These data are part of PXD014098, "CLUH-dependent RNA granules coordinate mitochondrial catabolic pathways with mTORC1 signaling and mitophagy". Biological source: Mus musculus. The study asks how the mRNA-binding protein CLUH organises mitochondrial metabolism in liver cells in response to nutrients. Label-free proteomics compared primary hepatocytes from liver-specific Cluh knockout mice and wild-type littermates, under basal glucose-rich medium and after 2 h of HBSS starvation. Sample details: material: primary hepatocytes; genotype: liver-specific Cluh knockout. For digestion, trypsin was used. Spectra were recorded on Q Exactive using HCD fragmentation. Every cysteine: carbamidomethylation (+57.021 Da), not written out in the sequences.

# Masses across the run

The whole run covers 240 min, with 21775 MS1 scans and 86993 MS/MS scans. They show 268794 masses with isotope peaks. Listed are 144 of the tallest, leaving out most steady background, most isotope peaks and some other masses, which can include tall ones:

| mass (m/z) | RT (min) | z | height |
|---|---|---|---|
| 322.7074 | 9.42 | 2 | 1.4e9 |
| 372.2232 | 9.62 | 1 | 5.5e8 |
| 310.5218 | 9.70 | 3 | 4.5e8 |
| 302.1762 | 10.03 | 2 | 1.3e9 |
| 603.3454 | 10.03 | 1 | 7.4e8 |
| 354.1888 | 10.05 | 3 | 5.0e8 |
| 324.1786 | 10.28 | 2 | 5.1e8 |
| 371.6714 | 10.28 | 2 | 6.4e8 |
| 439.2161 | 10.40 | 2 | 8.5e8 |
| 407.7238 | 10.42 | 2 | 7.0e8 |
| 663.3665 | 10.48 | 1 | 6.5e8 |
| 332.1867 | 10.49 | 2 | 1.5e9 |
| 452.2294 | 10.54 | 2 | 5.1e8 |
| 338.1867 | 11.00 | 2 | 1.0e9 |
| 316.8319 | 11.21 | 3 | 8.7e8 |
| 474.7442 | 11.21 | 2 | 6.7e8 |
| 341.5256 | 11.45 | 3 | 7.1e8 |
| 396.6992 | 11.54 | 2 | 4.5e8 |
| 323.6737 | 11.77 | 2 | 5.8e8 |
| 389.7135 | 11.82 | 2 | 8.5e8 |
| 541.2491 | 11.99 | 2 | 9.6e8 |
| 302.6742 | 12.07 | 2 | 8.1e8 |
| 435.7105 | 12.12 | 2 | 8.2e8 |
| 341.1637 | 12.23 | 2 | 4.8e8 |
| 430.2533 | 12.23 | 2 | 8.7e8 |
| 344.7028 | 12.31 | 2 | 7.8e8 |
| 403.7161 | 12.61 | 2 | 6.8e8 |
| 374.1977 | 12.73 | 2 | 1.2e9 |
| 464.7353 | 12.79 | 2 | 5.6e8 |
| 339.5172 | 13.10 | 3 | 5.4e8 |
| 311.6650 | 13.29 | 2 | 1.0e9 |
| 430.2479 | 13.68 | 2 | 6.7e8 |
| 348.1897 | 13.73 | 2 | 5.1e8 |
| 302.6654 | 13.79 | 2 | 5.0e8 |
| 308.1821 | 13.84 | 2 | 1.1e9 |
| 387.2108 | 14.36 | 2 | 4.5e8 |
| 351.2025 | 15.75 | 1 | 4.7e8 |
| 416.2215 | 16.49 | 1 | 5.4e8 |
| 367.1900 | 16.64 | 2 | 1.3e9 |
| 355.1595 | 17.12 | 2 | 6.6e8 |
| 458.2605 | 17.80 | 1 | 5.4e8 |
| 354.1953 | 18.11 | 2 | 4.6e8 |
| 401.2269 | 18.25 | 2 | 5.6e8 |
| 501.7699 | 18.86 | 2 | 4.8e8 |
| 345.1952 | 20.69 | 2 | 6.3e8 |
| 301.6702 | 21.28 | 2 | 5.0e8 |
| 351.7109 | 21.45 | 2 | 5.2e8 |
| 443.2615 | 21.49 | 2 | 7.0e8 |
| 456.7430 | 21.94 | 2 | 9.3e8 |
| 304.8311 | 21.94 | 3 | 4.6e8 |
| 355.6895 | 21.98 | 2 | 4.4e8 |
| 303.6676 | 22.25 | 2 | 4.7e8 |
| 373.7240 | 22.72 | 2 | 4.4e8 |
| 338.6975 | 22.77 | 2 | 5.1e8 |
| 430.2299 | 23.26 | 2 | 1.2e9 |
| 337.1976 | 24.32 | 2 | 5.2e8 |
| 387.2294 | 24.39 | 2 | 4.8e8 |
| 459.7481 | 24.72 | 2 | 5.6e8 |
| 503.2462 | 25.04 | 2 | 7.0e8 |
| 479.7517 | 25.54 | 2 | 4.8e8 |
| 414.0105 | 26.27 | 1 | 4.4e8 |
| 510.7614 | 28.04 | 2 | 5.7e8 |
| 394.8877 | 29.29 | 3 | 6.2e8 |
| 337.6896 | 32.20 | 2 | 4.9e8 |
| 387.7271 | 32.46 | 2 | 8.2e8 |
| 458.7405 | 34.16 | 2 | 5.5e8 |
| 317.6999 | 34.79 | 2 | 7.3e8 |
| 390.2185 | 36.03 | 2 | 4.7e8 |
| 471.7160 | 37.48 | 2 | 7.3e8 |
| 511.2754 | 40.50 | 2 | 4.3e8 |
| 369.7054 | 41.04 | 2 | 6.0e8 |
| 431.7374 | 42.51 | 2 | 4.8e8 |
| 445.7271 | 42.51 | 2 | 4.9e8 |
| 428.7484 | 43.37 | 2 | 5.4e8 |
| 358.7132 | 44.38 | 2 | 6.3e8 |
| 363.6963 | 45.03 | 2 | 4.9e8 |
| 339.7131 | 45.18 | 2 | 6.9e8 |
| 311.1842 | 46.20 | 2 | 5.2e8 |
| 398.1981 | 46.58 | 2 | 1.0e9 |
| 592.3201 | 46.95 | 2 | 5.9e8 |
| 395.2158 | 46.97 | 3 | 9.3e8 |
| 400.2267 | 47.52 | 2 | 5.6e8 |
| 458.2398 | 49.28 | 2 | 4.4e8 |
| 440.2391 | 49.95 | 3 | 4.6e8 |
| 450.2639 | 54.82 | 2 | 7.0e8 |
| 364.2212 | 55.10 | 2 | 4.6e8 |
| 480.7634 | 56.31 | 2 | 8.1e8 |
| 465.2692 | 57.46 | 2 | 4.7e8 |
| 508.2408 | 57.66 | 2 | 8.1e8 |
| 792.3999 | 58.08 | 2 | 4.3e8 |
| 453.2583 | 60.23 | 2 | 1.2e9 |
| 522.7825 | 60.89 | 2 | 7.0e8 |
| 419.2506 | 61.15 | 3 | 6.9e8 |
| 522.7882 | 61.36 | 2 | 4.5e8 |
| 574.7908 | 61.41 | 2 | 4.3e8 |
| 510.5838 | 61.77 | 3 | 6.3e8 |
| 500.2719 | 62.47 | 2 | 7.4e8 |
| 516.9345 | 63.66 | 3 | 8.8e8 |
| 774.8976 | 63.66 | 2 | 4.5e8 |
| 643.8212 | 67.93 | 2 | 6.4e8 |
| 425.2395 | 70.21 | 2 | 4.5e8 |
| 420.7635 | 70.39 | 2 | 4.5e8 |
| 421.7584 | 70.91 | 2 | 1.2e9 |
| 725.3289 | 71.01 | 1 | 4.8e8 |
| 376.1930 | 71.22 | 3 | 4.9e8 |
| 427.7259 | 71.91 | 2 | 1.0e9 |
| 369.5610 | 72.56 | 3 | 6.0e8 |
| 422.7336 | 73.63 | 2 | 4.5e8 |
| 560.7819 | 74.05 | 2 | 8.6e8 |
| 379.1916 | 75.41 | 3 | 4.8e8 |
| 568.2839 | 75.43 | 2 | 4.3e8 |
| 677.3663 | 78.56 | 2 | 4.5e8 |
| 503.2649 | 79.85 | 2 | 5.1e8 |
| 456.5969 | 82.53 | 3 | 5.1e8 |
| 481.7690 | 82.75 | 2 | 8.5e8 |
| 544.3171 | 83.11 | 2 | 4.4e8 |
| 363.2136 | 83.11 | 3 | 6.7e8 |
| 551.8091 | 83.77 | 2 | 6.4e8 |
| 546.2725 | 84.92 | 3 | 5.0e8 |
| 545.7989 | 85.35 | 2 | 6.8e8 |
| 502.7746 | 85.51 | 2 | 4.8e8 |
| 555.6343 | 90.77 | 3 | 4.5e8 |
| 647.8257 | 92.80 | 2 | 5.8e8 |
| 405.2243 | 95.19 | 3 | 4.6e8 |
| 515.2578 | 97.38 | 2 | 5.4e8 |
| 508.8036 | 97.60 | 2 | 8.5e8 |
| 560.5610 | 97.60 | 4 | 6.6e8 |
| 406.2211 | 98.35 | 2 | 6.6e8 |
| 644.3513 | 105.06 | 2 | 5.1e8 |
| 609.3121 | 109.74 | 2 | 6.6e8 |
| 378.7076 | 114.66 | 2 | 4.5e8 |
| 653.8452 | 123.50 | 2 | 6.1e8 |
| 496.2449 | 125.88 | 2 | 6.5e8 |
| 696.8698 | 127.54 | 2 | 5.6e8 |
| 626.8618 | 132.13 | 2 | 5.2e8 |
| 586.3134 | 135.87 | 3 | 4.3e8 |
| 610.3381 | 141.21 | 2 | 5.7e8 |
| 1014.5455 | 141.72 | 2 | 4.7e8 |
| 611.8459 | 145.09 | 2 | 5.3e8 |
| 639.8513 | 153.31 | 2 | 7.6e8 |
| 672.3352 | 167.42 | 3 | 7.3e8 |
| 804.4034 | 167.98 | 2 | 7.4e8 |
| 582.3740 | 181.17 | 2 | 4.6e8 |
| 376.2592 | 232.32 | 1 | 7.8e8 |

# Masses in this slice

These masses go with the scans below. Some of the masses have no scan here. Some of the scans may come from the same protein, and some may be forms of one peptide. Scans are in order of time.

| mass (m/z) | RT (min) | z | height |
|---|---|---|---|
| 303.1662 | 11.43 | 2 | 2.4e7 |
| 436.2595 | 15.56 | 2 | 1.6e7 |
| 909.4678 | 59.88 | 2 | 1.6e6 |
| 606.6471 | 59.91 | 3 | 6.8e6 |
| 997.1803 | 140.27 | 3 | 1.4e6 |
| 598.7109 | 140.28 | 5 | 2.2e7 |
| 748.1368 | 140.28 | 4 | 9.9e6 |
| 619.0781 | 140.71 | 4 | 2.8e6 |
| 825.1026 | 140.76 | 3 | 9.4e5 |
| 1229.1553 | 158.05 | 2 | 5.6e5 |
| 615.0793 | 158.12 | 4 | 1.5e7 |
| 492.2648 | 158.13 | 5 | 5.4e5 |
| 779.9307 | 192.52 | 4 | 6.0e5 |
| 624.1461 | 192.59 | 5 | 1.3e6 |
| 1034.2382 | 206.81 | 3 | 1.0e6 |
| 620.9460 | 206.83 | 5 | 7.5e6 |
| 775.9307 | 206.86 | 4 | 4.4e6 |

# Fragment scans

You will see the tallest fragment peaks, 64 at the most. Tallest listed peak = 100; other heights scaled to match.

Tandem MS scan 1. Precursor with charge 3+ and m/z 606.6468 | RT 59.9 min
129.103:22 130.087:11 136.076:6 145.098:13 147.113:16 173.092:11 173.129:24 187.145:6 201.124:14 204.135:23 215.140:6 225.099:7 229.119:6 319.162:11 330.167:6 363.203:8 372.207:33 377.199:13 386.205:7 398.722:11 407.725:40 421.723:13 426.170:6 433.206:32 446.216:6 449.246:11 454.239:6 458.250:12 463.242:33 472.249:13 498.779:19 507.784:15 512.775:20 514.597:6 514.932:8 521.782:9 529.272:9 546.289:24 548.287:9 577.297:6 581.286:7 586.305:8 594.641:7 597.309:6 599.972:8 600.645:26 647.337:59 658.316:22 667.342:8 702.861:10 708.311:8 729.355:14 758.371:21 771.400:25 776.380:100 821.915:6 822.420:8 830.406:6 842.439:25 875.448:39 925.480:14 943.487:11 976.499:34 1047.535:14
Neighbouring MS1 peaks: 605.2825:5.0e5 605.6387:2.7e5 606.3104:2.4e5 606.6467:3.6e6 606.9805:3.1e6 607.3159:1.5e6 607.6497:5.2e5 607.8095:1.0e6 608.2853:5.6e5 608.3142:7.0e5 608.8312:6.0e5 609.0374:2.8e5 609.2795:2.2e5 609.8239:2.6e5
Ions assigned: 129.103 = y1-H2O, 130.087 = y1-NH3, 145.098 = int AT-CO, 147.113 = y1, 173.092 = int AT, 173.129 = int TV-CO, 187.145 = int TI-CO, 201.124 = int TV, 204.135 = y2, 215.140 = int TI, 229.119 = int VE, 319.162 = y3, 330.167 = int TVE, 377.199 = b6-H2O++, 386.205 = b6++, 421.723 = b7++, 433.206 = y4, 463.242 = b8-H2O++, 472.249 = b8++, 512.775 = b9-H2O++, 521.782 = b9++, 529.272 = b4, 546.289 = y5, 577.297 = b10-H2O++, 586.305 = b10++, 600.645 = p-H2O+++, 647.337 = y6, 658.316 = b5, 758.371 = y7-H2O, 771.400 = b6, 776.380 = y7, 842.439 = b7, 875.448 = y8, 925.480 = b8-H2O, 943.487 = b8, 976.499 = y9, 1047.535 = y10
Best candidate: ERKDEIATVETINN[+0.9840]GK
Certainty: firm
Not ruled out: none found

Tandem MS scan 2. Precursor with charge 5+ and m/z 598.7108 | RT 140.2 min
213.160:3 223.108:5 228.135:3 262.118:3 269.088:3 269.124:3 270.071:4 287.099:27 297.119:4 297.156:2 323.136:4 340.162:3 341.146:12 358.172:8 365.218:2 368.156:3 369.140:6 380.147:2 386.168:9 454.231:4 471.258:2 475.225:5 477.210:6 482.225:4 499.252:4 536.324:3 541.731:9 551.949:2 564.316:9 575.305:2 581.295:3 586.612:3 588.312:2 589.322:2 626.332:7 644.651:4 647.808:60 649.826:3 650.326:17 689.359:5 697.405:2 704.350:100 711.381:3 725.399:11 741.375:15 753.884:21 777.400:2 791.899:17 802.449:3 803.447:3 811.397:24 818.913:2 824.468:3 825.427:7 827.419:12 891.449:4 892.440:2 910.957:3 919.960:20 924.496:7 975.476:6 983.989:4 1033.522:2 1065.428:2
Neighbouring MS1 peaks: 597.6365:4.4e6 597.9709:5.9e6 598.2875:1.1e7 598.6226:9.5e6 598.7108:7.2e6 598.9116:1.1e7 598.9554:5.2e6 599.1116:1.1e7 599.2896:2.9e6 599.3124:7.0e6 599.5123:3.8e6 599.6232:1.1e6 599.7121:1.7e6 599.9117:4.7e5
Ions assigned: 228.135 = int VQ, 262.118 = int FN, 297.156 = b4, 358.172 = int ATGQ, 365.218 = int PPGL, 536.324 = a7, 551.949 = y14+++, 564.316 = b7, 575.305 = y9++, 626.332 = int PPGLFN, 704.350 = y11-NH3++, 711.381 = b8, 741.375 = y12++, 791.899 = y13++, 818.913 = y14-NH3++, 825.427 = b9, 827.419 = y14++, 891.449 = y16++, 910.957 = y17-H2O++, 919.960 = y17++, 924.496 = b10, 975.476 = y18-NH3++, 983.989 = y18++, 1033.522 = y19++
Best candidate: AGAPPGLFNVVQGGAATGQFLCHHREVAK
Certainty: good
Not ruled out: none found

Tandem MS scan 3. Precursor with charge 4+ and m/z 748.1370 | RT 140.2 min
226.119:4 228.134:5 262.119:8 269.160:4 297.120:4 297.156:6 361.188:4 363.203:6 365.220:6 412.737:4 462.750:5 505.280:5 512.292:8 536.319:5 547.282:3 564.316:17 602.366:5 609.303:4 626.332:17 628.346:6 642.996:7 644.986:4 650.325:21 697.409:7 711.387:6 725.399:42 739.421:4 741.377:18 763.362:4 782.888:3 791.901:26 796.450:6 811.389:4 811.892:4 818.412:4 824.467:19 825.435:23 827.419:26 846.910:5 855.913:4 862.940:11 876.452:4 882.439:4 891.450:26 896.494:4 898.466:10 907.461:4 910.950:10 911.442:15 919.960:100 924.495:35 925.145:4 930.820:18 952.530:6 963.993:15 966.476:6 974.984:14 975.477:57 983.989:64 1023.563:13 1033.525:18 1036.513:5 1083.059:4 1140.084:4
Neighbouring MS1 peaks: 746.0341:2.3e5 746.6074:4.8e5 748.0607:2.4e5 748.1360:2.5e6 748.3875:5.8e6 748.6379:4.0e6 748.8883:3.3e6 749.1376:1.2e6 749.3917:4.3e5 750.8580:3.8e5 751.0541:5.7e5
The same neutral mass as scan 2, in a different charge state and at about the same time. The peaks in common include that scan's b10, y12++, y13++, y14++, y16++, y17++, y18++ and y19++.
Ions assigned: 226.119 = int GAP, 228.134 = int VQ, 262.119 = int FN, 269.160 = a4, 297.156 = b4, 361.188 = int FNV, 365.220 = int PPGL, 512.292 = int PPGLF, 536.319 = a7, 564.316 = b7, 602.366 = y5, 626.332 = int PPGLFN, 628.346 = int PGLFNV, 711.387 = b8, 739.421 = y6, 741.377 = y12++, 782.888 = y13-H2O++, 791.901 = y13++, 818.412 = y14-H2O++, 825.435 = b9, 827.419 = y14++, 862.940 = y15++, 882.439 = y16-H2O++, 891.450 = y16++, 898.466 = y25+++, 907.461 = b10-NH3, 910.950 = y17-H2O++, 911.442 = y17-NH3++, 919.960 = y17++, 924.495 = b10, 930.820 = y26+++, 974.984 = y18-H2O++, 975.477 = y18-NH3++, 983.989 = y18++, 1023.563 = b11, 1033.525 = y19++, 1036.513 = y8, 1083.059 = y20++, 1140.084 = y21++
Best candidate: AGAPPGLFNVVQGGAATGQFLCHHREVAK
Certainty: firm
Not ruled out: none found

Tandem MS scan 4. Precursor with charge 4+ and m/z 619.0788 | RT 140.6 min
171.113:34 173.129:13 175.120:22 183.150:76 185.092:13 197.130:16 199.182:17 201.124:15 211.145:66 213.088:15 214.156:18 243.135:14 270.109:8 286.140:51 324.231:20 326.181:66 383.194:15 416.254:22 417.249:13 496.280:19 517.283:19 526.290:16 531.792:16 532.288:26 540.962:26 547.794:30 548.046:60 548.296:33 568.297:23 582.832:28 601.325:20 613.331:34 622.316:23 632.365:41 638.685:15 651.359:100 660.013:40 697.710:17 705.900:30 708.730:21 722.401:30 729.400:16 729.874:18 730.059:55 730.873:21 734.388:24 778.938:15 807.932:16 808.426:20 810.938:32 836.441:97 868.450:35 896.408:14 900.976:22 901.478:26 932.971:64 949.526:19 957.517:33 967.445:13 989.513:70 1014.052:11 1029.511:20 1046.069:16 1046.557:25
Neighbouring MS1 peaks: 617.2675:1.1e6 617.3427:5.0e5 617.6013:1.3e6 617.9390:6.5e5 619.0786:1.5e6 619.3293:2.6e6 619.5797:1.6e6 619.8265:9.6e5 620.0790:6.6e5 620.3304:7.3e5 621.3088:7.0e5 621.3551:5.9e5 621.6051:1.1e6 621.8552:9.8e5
Ions assigned: 171.113 = b2, 175.120 = y1, 183.150 = int PL-CO, 185.092 = int DP-CO, 211.145 = int PL, 213.088 = int DP, 243.135 = int LE, 270.109 = int GDP, 286.140 = b3, 324.231 = int PLL, 326.181 = y5++, 383.194 = b4, 417.249 = y3, 496.280 = b5, 540.962 = y14+++, 547.794 = y19++++, 548.046 = y19++++ isotope, 548.296 = y19++++ 2nd isotope, 568.297 = int PLLED, 622.316 = y16+++, 651.359 = y5, 660.013 = y17+++, 697.710 = y18+++, 722.401 = y6, 730.059 = y19+++, 778.938 = y14-CH4SO++, 810.938 = y14++, 836.441 = y7, 868.450 = y15++, 900.976 = y16-CH4SO++, 901.478 = y16-CH4SO++ isotope, 932.971 = y16++, 949.526 = y8, 957.517 = y17-CH4SO++, 989.513 = y17++, 1014.052 = y18-CH4SO++, 1046.069 = y18++
Best candidate: LGDPLLEDTRM[+15.9949]GPLINAPHLER
Certainty: firm
Not ruled out: none found

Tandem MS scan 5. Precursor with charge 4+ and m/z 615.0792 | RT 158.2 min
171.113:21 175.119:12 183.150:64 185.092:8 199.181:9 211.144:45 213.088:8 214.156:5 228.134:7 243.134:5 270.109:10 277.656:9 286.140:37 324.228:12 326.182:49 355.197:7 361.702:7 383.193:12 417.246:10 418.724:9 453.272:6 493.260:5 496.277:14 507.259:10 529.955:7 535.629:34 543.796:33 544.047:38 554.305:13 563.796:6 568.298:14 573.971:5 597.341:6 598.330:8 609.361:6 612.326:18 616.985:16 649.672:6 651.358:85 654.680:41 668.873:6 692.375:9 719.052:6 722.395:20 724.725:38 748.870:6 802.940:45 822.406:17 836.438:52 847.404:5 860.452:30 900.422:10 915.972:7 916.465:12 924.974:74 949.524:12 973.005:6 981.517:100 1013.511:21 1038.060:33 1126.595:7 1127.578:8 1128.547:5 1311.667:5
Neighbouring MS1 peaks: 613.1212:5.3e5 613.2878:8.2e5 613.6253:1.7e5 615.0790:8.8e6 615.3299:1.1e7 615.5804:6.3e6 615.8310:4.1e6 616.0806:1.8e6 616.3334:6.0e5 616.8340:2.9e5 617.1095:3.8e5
Relative to scan 4, this peptide measures about 16.00 Da lighter. Shared peaks include that scan's b5, y1, y3, y5, y5++, y6, y7 and y8. Moved by the same mass, divided by the ion's charge: scan 4's y14++ to 802.940, y14+++ to 535.629, y15++ to 860.452, y16++ to 924.974, y16+++ to 616.985.
Ions assigned: 171.113 = b2, 175.119 = y1, 183.150 = int PL-CO, 185.092 = int DP-CO, 211.144 = int PL, 213.088 = int DP, 228.134 = int IN, 243.134 = int LE, 270.109 = int GDP, 277.656 = y4++, 286.140 = b3, 324.228 = int PLL, 326.182 = y5++, 355.197 = a4, 361.702 = y6++, 383.193 = b4, 417.246 = y3, 418.724 = y7++, 453.272 = int PLLE, 496.277 = b5, 535.629 = y14+++, 543.796 = y19++++, 544.047 = y19++++ isotope, 554.305 = y4, 568.298 = int PLLED, 573.971 = y15+++, 609.361 = b6, 616.985 = y16+++, 651.358 = y5, 654.680 = y17+++, 692.375 = y18+++, 722.395 = y6, 724.725 = y19+++, 802.940 = y14++, 836.438 = y7, 860.452 = y15++, 915.972 = y16-H2O++, 916.465 = y16-NH3++, 924.974 = y16++, 949.524 = y8, 973.005 = y17-NH3++, 981.517 = y17++, 1038.060 = y18++
Best candidate: LGDPLLEDTRMGPLINAPHLER
Certainty: firm
Not ruled out: none found

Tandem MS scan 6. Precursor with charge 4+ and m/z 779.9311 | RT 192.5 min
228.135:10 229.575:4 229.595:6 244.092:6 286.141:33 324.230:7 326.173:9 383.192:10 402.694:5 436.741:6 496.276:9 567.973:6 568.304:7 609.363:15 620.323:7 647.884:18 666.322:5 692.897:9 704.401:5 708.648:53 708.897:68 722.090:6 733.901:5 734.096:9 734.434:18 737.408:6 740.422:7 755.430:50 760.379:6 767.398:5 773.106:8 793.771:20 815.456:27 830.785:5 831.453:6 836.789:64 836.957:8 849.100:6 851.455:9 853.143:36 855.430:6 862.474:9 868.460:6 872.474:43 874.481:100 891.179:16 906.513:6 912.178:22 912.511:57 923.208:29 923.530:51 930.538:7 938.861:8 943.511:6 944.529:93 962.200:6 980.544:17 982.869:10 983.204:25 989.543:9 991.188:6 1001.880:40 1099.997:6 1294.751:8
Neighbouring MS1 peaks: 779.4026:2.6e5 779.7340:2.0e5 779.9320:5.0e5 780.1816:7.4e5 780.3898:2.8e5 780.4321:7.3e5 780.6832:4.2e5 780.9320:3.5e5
Relative to scan 4, this peptide measures about 643.41 Da heavier. The peaks in common include scan 4's b3, b4 and b5. Moved by the same mass, divided by the ion's charge: that scan's y5 to 1294.751 (y11 here), y5++ to 647.884 (y11++ here), y14+++ to 755.430 (y20+++ here), y16+++ to 836.789 (y22+++ here), y17+++ to 874.481 (y23+++ here).
Ions assigned: 228.135 = int IN, 286.141 = b3, 324.230 = int PLL, 326.173 = int DPL, 383.192 = b4, 496.276 = b5, 609.363 = b6, 647.884 = y11++, 708.648 = y25++++, 708.897 = y25++++ isotope, 737.408 = y26++++, 740.422 = y13++, 755.430 = y20+++, 793.771 = y21+++, 836.789 = y22+++, 874.481 = y23+++, 912.178 = y24+++, 912.511 = y24+++ isotope, 930.538 = y17++, 944.529 = y25+++, 982.869 = y26+++, 983.204 = y26+++ isotope, 1001.880 = y27+++, 1294.751 = y11
Best candidate: LGDPLLEDTRM[+15.9949]GPLINAPHLERVLGFVK
Certainty: good
Not ruled out: none found

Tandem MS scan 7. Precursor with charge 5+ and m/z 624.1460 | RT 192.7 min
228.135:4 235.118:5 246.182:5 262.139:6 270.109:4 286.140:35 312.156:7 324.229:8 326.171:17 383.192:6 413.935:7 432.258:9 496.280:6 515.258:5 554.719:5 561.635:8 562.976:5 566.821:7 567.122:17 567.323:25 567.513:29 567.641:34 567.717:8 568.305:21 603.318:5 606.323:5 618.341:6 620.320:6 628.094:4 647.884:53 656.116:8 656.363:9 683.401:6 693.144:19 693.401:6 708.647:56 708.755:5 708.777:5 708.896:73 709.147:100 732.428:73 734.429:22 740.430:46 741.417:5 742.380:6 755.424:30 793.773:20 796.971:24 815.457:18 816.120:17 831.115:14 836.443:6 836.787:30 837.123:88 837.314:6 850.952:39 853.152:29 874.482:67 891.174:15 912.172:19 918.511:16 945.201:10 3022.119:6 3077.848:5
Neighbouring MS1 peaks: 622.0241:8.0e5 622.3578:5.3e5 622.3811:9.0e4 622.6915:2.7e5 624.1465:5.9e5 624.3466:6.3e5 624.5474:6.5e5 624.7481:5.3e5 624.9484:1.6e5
Same neutral mass as scan 6, in a different charge state and at about the same time. Recurring here: scan 6's b5, y11++, y13++, y20+++, y21+++, y22+++, y23+++ and y24+++.
Ions assigned: 246.182 = y2, 270.109 = int GDP, 286.140 = b3, 324.229 = int PLL, 326.171 = int DPL, 383.192 = b4, 432.258 = y11+++, 496.280 = b5, 567.122 = y25^5, 567.323 = y25^5 isotope, 647.884 = y11++, 683.401 = y12++, 740.430 = y13++, 755.424 = y20+++, 793.773 = y21+++, 796.971 = y14++, 836.787 = y22+++, 874.482 = y23+++, 912.172 = y24+++
Best candidate: LGDPLLEDTRM[+15.9949]GPLINAPHLERVLGFVK
Certainty: good
Not ruled out: none found

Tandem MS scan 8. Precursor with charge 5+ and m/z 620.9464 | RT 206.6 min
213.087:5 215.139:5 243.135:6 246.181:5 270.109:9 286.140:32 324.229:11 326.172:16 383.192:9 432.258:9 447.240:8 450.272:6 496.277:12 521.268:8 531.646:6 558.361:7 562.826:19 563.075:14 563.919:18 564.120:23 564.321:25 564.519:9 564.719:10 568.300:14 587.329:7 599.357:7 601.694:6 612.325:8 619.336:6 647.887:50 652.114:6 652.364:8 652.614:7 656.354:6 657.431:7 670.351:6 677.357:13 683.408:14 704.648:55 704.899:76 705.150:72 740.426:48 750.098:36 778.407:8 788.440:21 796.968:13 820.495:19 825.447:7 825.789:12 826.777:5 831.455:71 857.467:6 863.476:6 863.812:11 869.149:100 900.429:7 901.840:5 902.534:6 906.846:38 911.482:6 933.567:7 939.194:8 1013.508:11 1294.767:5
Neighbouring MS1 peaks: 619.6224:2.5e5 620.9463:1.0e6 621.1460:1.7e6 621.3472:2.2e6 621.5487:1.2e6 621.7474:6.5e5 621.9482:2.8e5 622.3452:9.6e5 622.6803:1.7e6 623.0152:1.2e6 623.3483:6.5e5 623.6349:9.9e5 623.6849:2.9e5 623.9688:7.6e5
Against scan 7, this peptide measures about 16.00 Da lighter. Recurring here: scan 7's b4, b5, y2, y11++, y11+++, y12++, y13++ and y14++. Shifted by that mass, divided by the ion's charge: scan 7's y20+++ to 750.098, y21+++ to 788.440, y22+++ to 831.455, y23+++ to 869.149, y24+++ to 906.846.
Ions assigned: 213.087 = int DP, 215.139 = int LE-CO, 243.135 = int LE, 246.181 = y2, 270.109 = int GDP, 286.140 = b3, 324.229 = int PLL, 326.172 = int DPL, 383.192 = b4, 432.258 = y11+++, 450.272 = y4, 496.277 = b5, 531.646 = y14+++, 563.919 = y25^5, 564.120 = y25^5 isotope, 564.321 = y25^5 2nd isotope, 564.519 = y25^5 3rd isotope, 568.300 = int PLLED, 599.357 = y10++, 601.694 = y16+++, 647.887 = y11++, 683.408 = y12++, 740.426 = y13++, 750.098 = y20+++, 788.440 = y21+++, 796.968 = y14++, 831.455 = y22+++, 869.149 = y23+++, 906.846 = y24+++, 939.194 = y25+++, 1294.767 = y11
Best candidate: LGDPLLEDTRMGPLINAPHLERVLGFVK
Certainty: firm
Not ruled out: none found

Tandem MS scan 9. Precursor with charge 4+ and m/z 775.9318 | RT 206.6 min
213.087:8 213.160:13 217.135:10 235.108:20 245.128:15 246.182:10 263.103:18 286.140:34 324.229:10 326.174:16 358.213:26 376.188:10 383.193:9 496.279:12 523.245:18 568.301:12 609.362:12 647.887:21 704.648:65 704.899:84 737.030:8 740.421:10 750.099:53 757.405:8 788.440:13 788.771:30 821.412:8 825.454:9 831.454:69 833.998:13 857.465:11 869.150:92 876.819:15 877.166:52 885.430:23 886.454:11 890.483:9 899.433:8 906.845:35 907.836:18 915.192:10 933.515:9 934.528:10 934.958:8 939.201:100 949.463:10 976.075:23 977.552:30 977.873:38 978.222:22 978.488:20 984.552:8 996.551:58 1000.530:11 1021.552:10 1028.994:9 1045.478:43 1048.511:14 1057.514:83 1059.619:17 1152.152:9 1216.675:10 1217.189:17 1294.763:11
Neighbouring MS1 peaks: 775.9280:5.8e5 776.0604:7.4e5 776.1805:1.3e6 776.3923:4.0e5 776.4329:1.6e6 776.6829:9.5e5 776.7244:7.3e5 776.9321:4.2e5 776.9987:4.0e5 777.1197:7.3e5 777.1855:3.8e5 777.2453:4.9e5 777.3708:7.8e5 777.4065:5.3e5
The same neutral mass as scan 8, in a different charge state and at about the same time. Shared peaks include that scan's y11++, y13++, y20+++, y21+++, y22+++, y23+++, y24+++ and y25+++.
Ions assigned: 246.182 = y2, 286.140 = b3, 324.229 = int PLL, 326.174 = int DPL, 383.193 = b4, 496.279 = b5, 568.301 = int PLLED, 609.362 = b6, 647.887 = y11++, 704.648 = y25++++, 704.899 = y25++++ isotope, 740.421 = y13++, 750.099 = y20+++, 788.440 = y21+++, 788.771 = y21+++ isotope, 831.454 = y22+++, 869.150 = y23+++, 906.845 = y24+++, 939.201 = y25+++, 996.551 = y27+++, 1294.763 = y11
Best candidate: LGDPLLEDTRMGPLINAPHLERVLGFVK
Certainty: good
Not ruled out: none found

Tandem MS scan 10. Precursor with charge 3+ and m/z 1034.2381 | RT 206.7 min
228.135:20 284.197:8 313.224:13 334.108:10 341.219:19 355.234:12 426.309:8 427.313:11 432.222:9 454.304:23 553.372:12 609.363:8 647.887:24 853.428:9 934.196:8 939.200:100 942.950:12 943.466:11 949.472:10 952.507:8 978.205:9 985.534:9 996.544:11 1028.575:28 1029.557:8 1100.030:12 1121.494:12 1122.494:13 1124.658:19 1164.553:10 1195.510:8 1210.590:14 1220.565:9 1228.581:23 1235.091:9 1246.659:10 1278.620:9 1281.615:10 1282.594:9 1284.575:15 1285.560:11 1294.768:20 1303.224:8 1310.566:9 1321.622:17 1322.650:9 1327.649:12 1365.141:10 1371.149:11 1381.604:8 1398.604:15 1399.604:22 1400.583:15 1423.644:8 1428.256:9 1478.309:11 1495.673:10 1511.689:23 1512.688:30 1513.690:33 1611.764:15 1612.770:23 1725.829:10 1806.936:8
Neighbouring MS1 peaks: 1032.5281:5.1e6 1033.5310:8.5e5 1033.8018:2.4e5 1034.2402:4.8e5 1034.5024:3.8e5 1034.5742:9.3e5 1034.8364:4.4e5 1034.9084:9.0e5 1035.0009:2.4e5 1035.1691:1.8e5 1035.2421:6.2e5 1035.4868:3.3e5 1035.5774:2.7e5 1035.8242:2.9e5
The same neutral mass as scan 8, at another charge and at about the same time. Recurring here: that scan's y11, y11++ and y25+++.
Ions assigned: 609.363 = b6, 647.887 = y11++, 853.428 = b8, 939.200 = y25+++, 952.507 = b18++, 996.544 = y27+++, 1028.575 = p-NH3+++, 1124.658 = y20++, 1246.659 = y22++, 1281.615 = b12-NH3, 1294.768 = y11, 1303.224 = y23++, 1428.256 = b26++, 1806.936 = b17
Best candidate: LGDPLLEDTRMGPLINAPHLERVLGFVK
Certainty: tentative
Not ruled out: none found

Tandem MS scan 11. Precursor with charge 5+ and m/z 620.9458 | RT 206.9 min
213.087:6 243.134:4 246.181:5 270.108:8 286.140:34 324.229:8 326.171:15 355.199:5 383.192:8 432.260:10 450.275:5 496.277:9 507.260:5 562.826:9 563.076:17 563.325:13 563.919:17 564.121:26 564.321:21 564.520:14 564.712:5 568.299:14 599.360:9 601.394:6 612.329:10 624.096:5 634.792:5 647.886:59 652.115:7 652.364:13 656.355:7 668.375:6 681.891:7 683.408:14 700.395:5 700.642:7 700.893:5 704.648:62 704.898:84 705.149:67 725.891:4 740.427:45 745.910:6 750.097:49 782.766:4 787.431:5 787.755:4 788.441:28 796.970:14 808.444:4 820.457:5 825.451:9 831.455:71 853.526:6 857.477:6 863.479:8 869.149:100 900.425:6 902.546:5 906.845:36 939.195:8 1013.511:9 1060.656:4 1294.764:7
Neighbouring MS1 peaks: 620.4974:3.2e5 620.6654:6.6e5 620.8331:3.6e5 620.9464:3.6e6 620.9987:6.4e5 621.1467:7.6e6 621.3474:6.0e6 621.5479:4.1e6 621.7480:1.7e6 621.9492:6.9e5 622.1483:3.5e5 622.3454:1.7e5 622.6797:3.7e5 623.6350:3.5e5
Same precursor as scan 8 and at about the same time. The peaks in common include that scan's y14++, y20+++, y21+++, y22+++, y23+++, y24+++, y25+++ and y25^5.
Ions assigned: 213.087 = int DP, 243.134 = int LE, 246.181 = y2, 270.108 = int GDP, 286.140 = b3, 324.229 = int PLL, 326.171 = int DPL, 355.199 = a4, 383.192 = b4, 432.260 = y11+++, 450.275 = y4, 496.277 = b5, 563.919 = y25^5, 564.121 = y25^5 isotope, 564.321 = y25^5 2nd isotope, 564.520 = y25^5 3rd isotope, 568.299 = int PLLED, 599.360 = y10++, 647.886 = y11++, 683.408 = y12++, 740.427 = y13++, 750.097 = y20+++, 788.441 = y21+++, 796.970 = y14++, 831.455 = y22+++, 869.149 = y23+++, 906.845 = y24+++, 939.195 = y25+++, 1060.656 = y9, 1294.764 = y11
Best candidate: LGDPLLEDTRMGPLINAPHLERVLGFVK
Certainty: firm
Not ruled out: none found

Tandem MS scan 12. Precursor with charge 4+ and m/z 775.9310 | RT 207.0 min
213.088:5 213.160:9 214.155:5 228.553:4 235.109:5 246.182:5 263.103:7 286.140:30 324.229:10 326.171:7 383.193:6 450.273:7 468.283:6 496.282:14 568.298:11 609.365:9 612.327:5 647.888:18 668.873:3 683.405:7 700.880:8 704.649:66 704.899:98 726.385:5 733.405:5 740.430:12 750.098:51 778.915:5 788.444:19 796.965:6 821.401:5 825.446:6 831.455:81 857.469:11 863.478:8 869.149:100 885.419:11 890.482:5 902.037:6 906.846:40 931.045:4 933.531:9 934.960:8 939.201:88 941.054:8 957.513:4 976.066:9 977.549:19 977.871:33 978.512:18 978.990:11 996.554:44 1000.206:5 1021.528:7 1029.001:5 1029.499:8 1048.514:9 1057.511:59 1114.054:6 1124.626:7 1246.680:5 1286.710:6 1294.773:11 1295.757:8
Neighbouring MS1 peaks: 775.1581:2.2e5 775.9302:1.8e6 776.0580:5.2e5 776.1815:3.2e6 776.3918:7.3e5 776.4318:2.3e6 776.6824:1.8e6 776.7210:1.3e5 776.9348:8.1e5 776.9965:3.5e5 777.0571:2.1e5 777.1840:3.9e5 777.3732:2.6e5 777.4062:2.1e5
The same neutral mass as scan 8, at another charge and at about the same time. Shared peaks include that scan's y13++, y14++, y20+++, y21+++, y22+++, y23+++, y24+++ and y25+++.
Ions assigned: 213.088 = int DP, 213.160 = int VL, 246.182 = y2, 286.140 = b3, 324.229 = int PLL, 326.171 = int DPL, 383.193 = b4, 450.273 = y4, 468.283 = a5, 496.282 = b5, 568.298 = int PLLED, 609.365 = b6, 647.888 = y11++, 683.405 = y12++, 704.649 = y25++++, 704.899 = y25++++ isotope, 733.405 = y26++++, 740.430 = y13++, 750.098 = y20+++, 788.444 = y21+++, 796.965 = y14++, 831.455 = y22+++, 869.149 = y23+++, 902.037 = y16++, 906.846 = y24+++, 939.201 = y25+++, 977.549 = y26+++, 996.554 = y27+++, 1246.680 = y22++, 1294.773 = y11
Best candidate: LGDPLLEDTRMGPLINAPHLERVLGFVK
Certainty: firm
Not ruled out: none found

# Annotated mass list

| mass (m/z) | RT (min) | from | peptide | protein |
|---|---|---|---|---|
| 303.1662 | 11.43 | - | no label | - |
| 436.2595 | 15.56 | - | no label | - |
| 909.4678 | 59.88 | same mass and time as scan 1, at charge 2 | ERKDEIATVETINN[+0.9840]GK | Aldh9a1 |
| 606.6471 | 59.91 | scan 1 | ERKDEIATVETINN[+0.9840]GK | Aldh9a1 |
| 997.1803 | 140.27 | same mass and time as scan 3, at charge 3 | AGAPPGLFNVVQGGAATGQFLCHHREVAK | Aldh9a1 |
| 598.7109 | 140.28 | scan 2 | AGAPPGLFNVVQGGAATGQFLCHHREVAK | Aldh9a1 |
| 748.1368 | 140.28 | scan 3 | AGAPPGLFNVVQGGAATGQFLCHHREVAK | Aldh9a1 |
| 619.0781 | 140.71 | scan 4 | LGDPLLEDTRM[+15.9949]GPLINAPHLER | Aldh9a1 |
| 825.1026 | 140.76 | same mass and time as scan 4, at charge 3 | LGDPLLEDTRM[+15.9949]GPLINAPHLER | Aldh9a1 |
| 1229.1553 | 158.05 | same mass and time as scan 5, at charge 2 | LGDPLLEDTRMGPLINAPHLER | Aldh9a1 |
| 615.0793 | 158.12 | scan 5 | LGDPLLEDTRMGPLINAPHLER | Aldh9a1 |
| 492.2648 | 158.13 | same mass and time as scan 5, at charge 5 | LGDPLLEDTRMGPLINAPHLER | Aldh9a1 |
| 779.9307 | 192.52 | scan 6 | LGDPLLEDTRM[+15.9949]GPLINAPHLERVLGFVK | Aldh9a1 |
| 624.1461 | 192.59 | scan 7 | LGDPLLEDTRM[+15.9949]GPLINAPHLERVLGFVK | Aldh9a1 |
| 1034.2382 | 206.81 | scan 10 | LGDPLLEDTRMGPLINAPHLERVLGFVK (uncertain) | Aldh9a1, if the peptide is right |
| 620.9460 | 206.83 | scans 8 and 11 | LGDPLLEDTRMGPLINAPHLERVLGFVK | Aldh9a1 |
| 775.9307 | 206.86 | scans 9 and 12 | LGDPLLEDTRMGPLINAPHLERVLGFVK | Aldh9a1 |

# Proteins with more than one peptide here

- Scans 1, 2, 3, 4, 5, 6, 7, 8, 9, 11 and 12: 4 peptides of 4-trimethylaminobutyraldehyde dehydrogenase (Aldh9a1, Q9JLJ2). These scans cover residues 86-101, 199-227 and 317-344 of its 494 residues. Scan 10 may belong here too.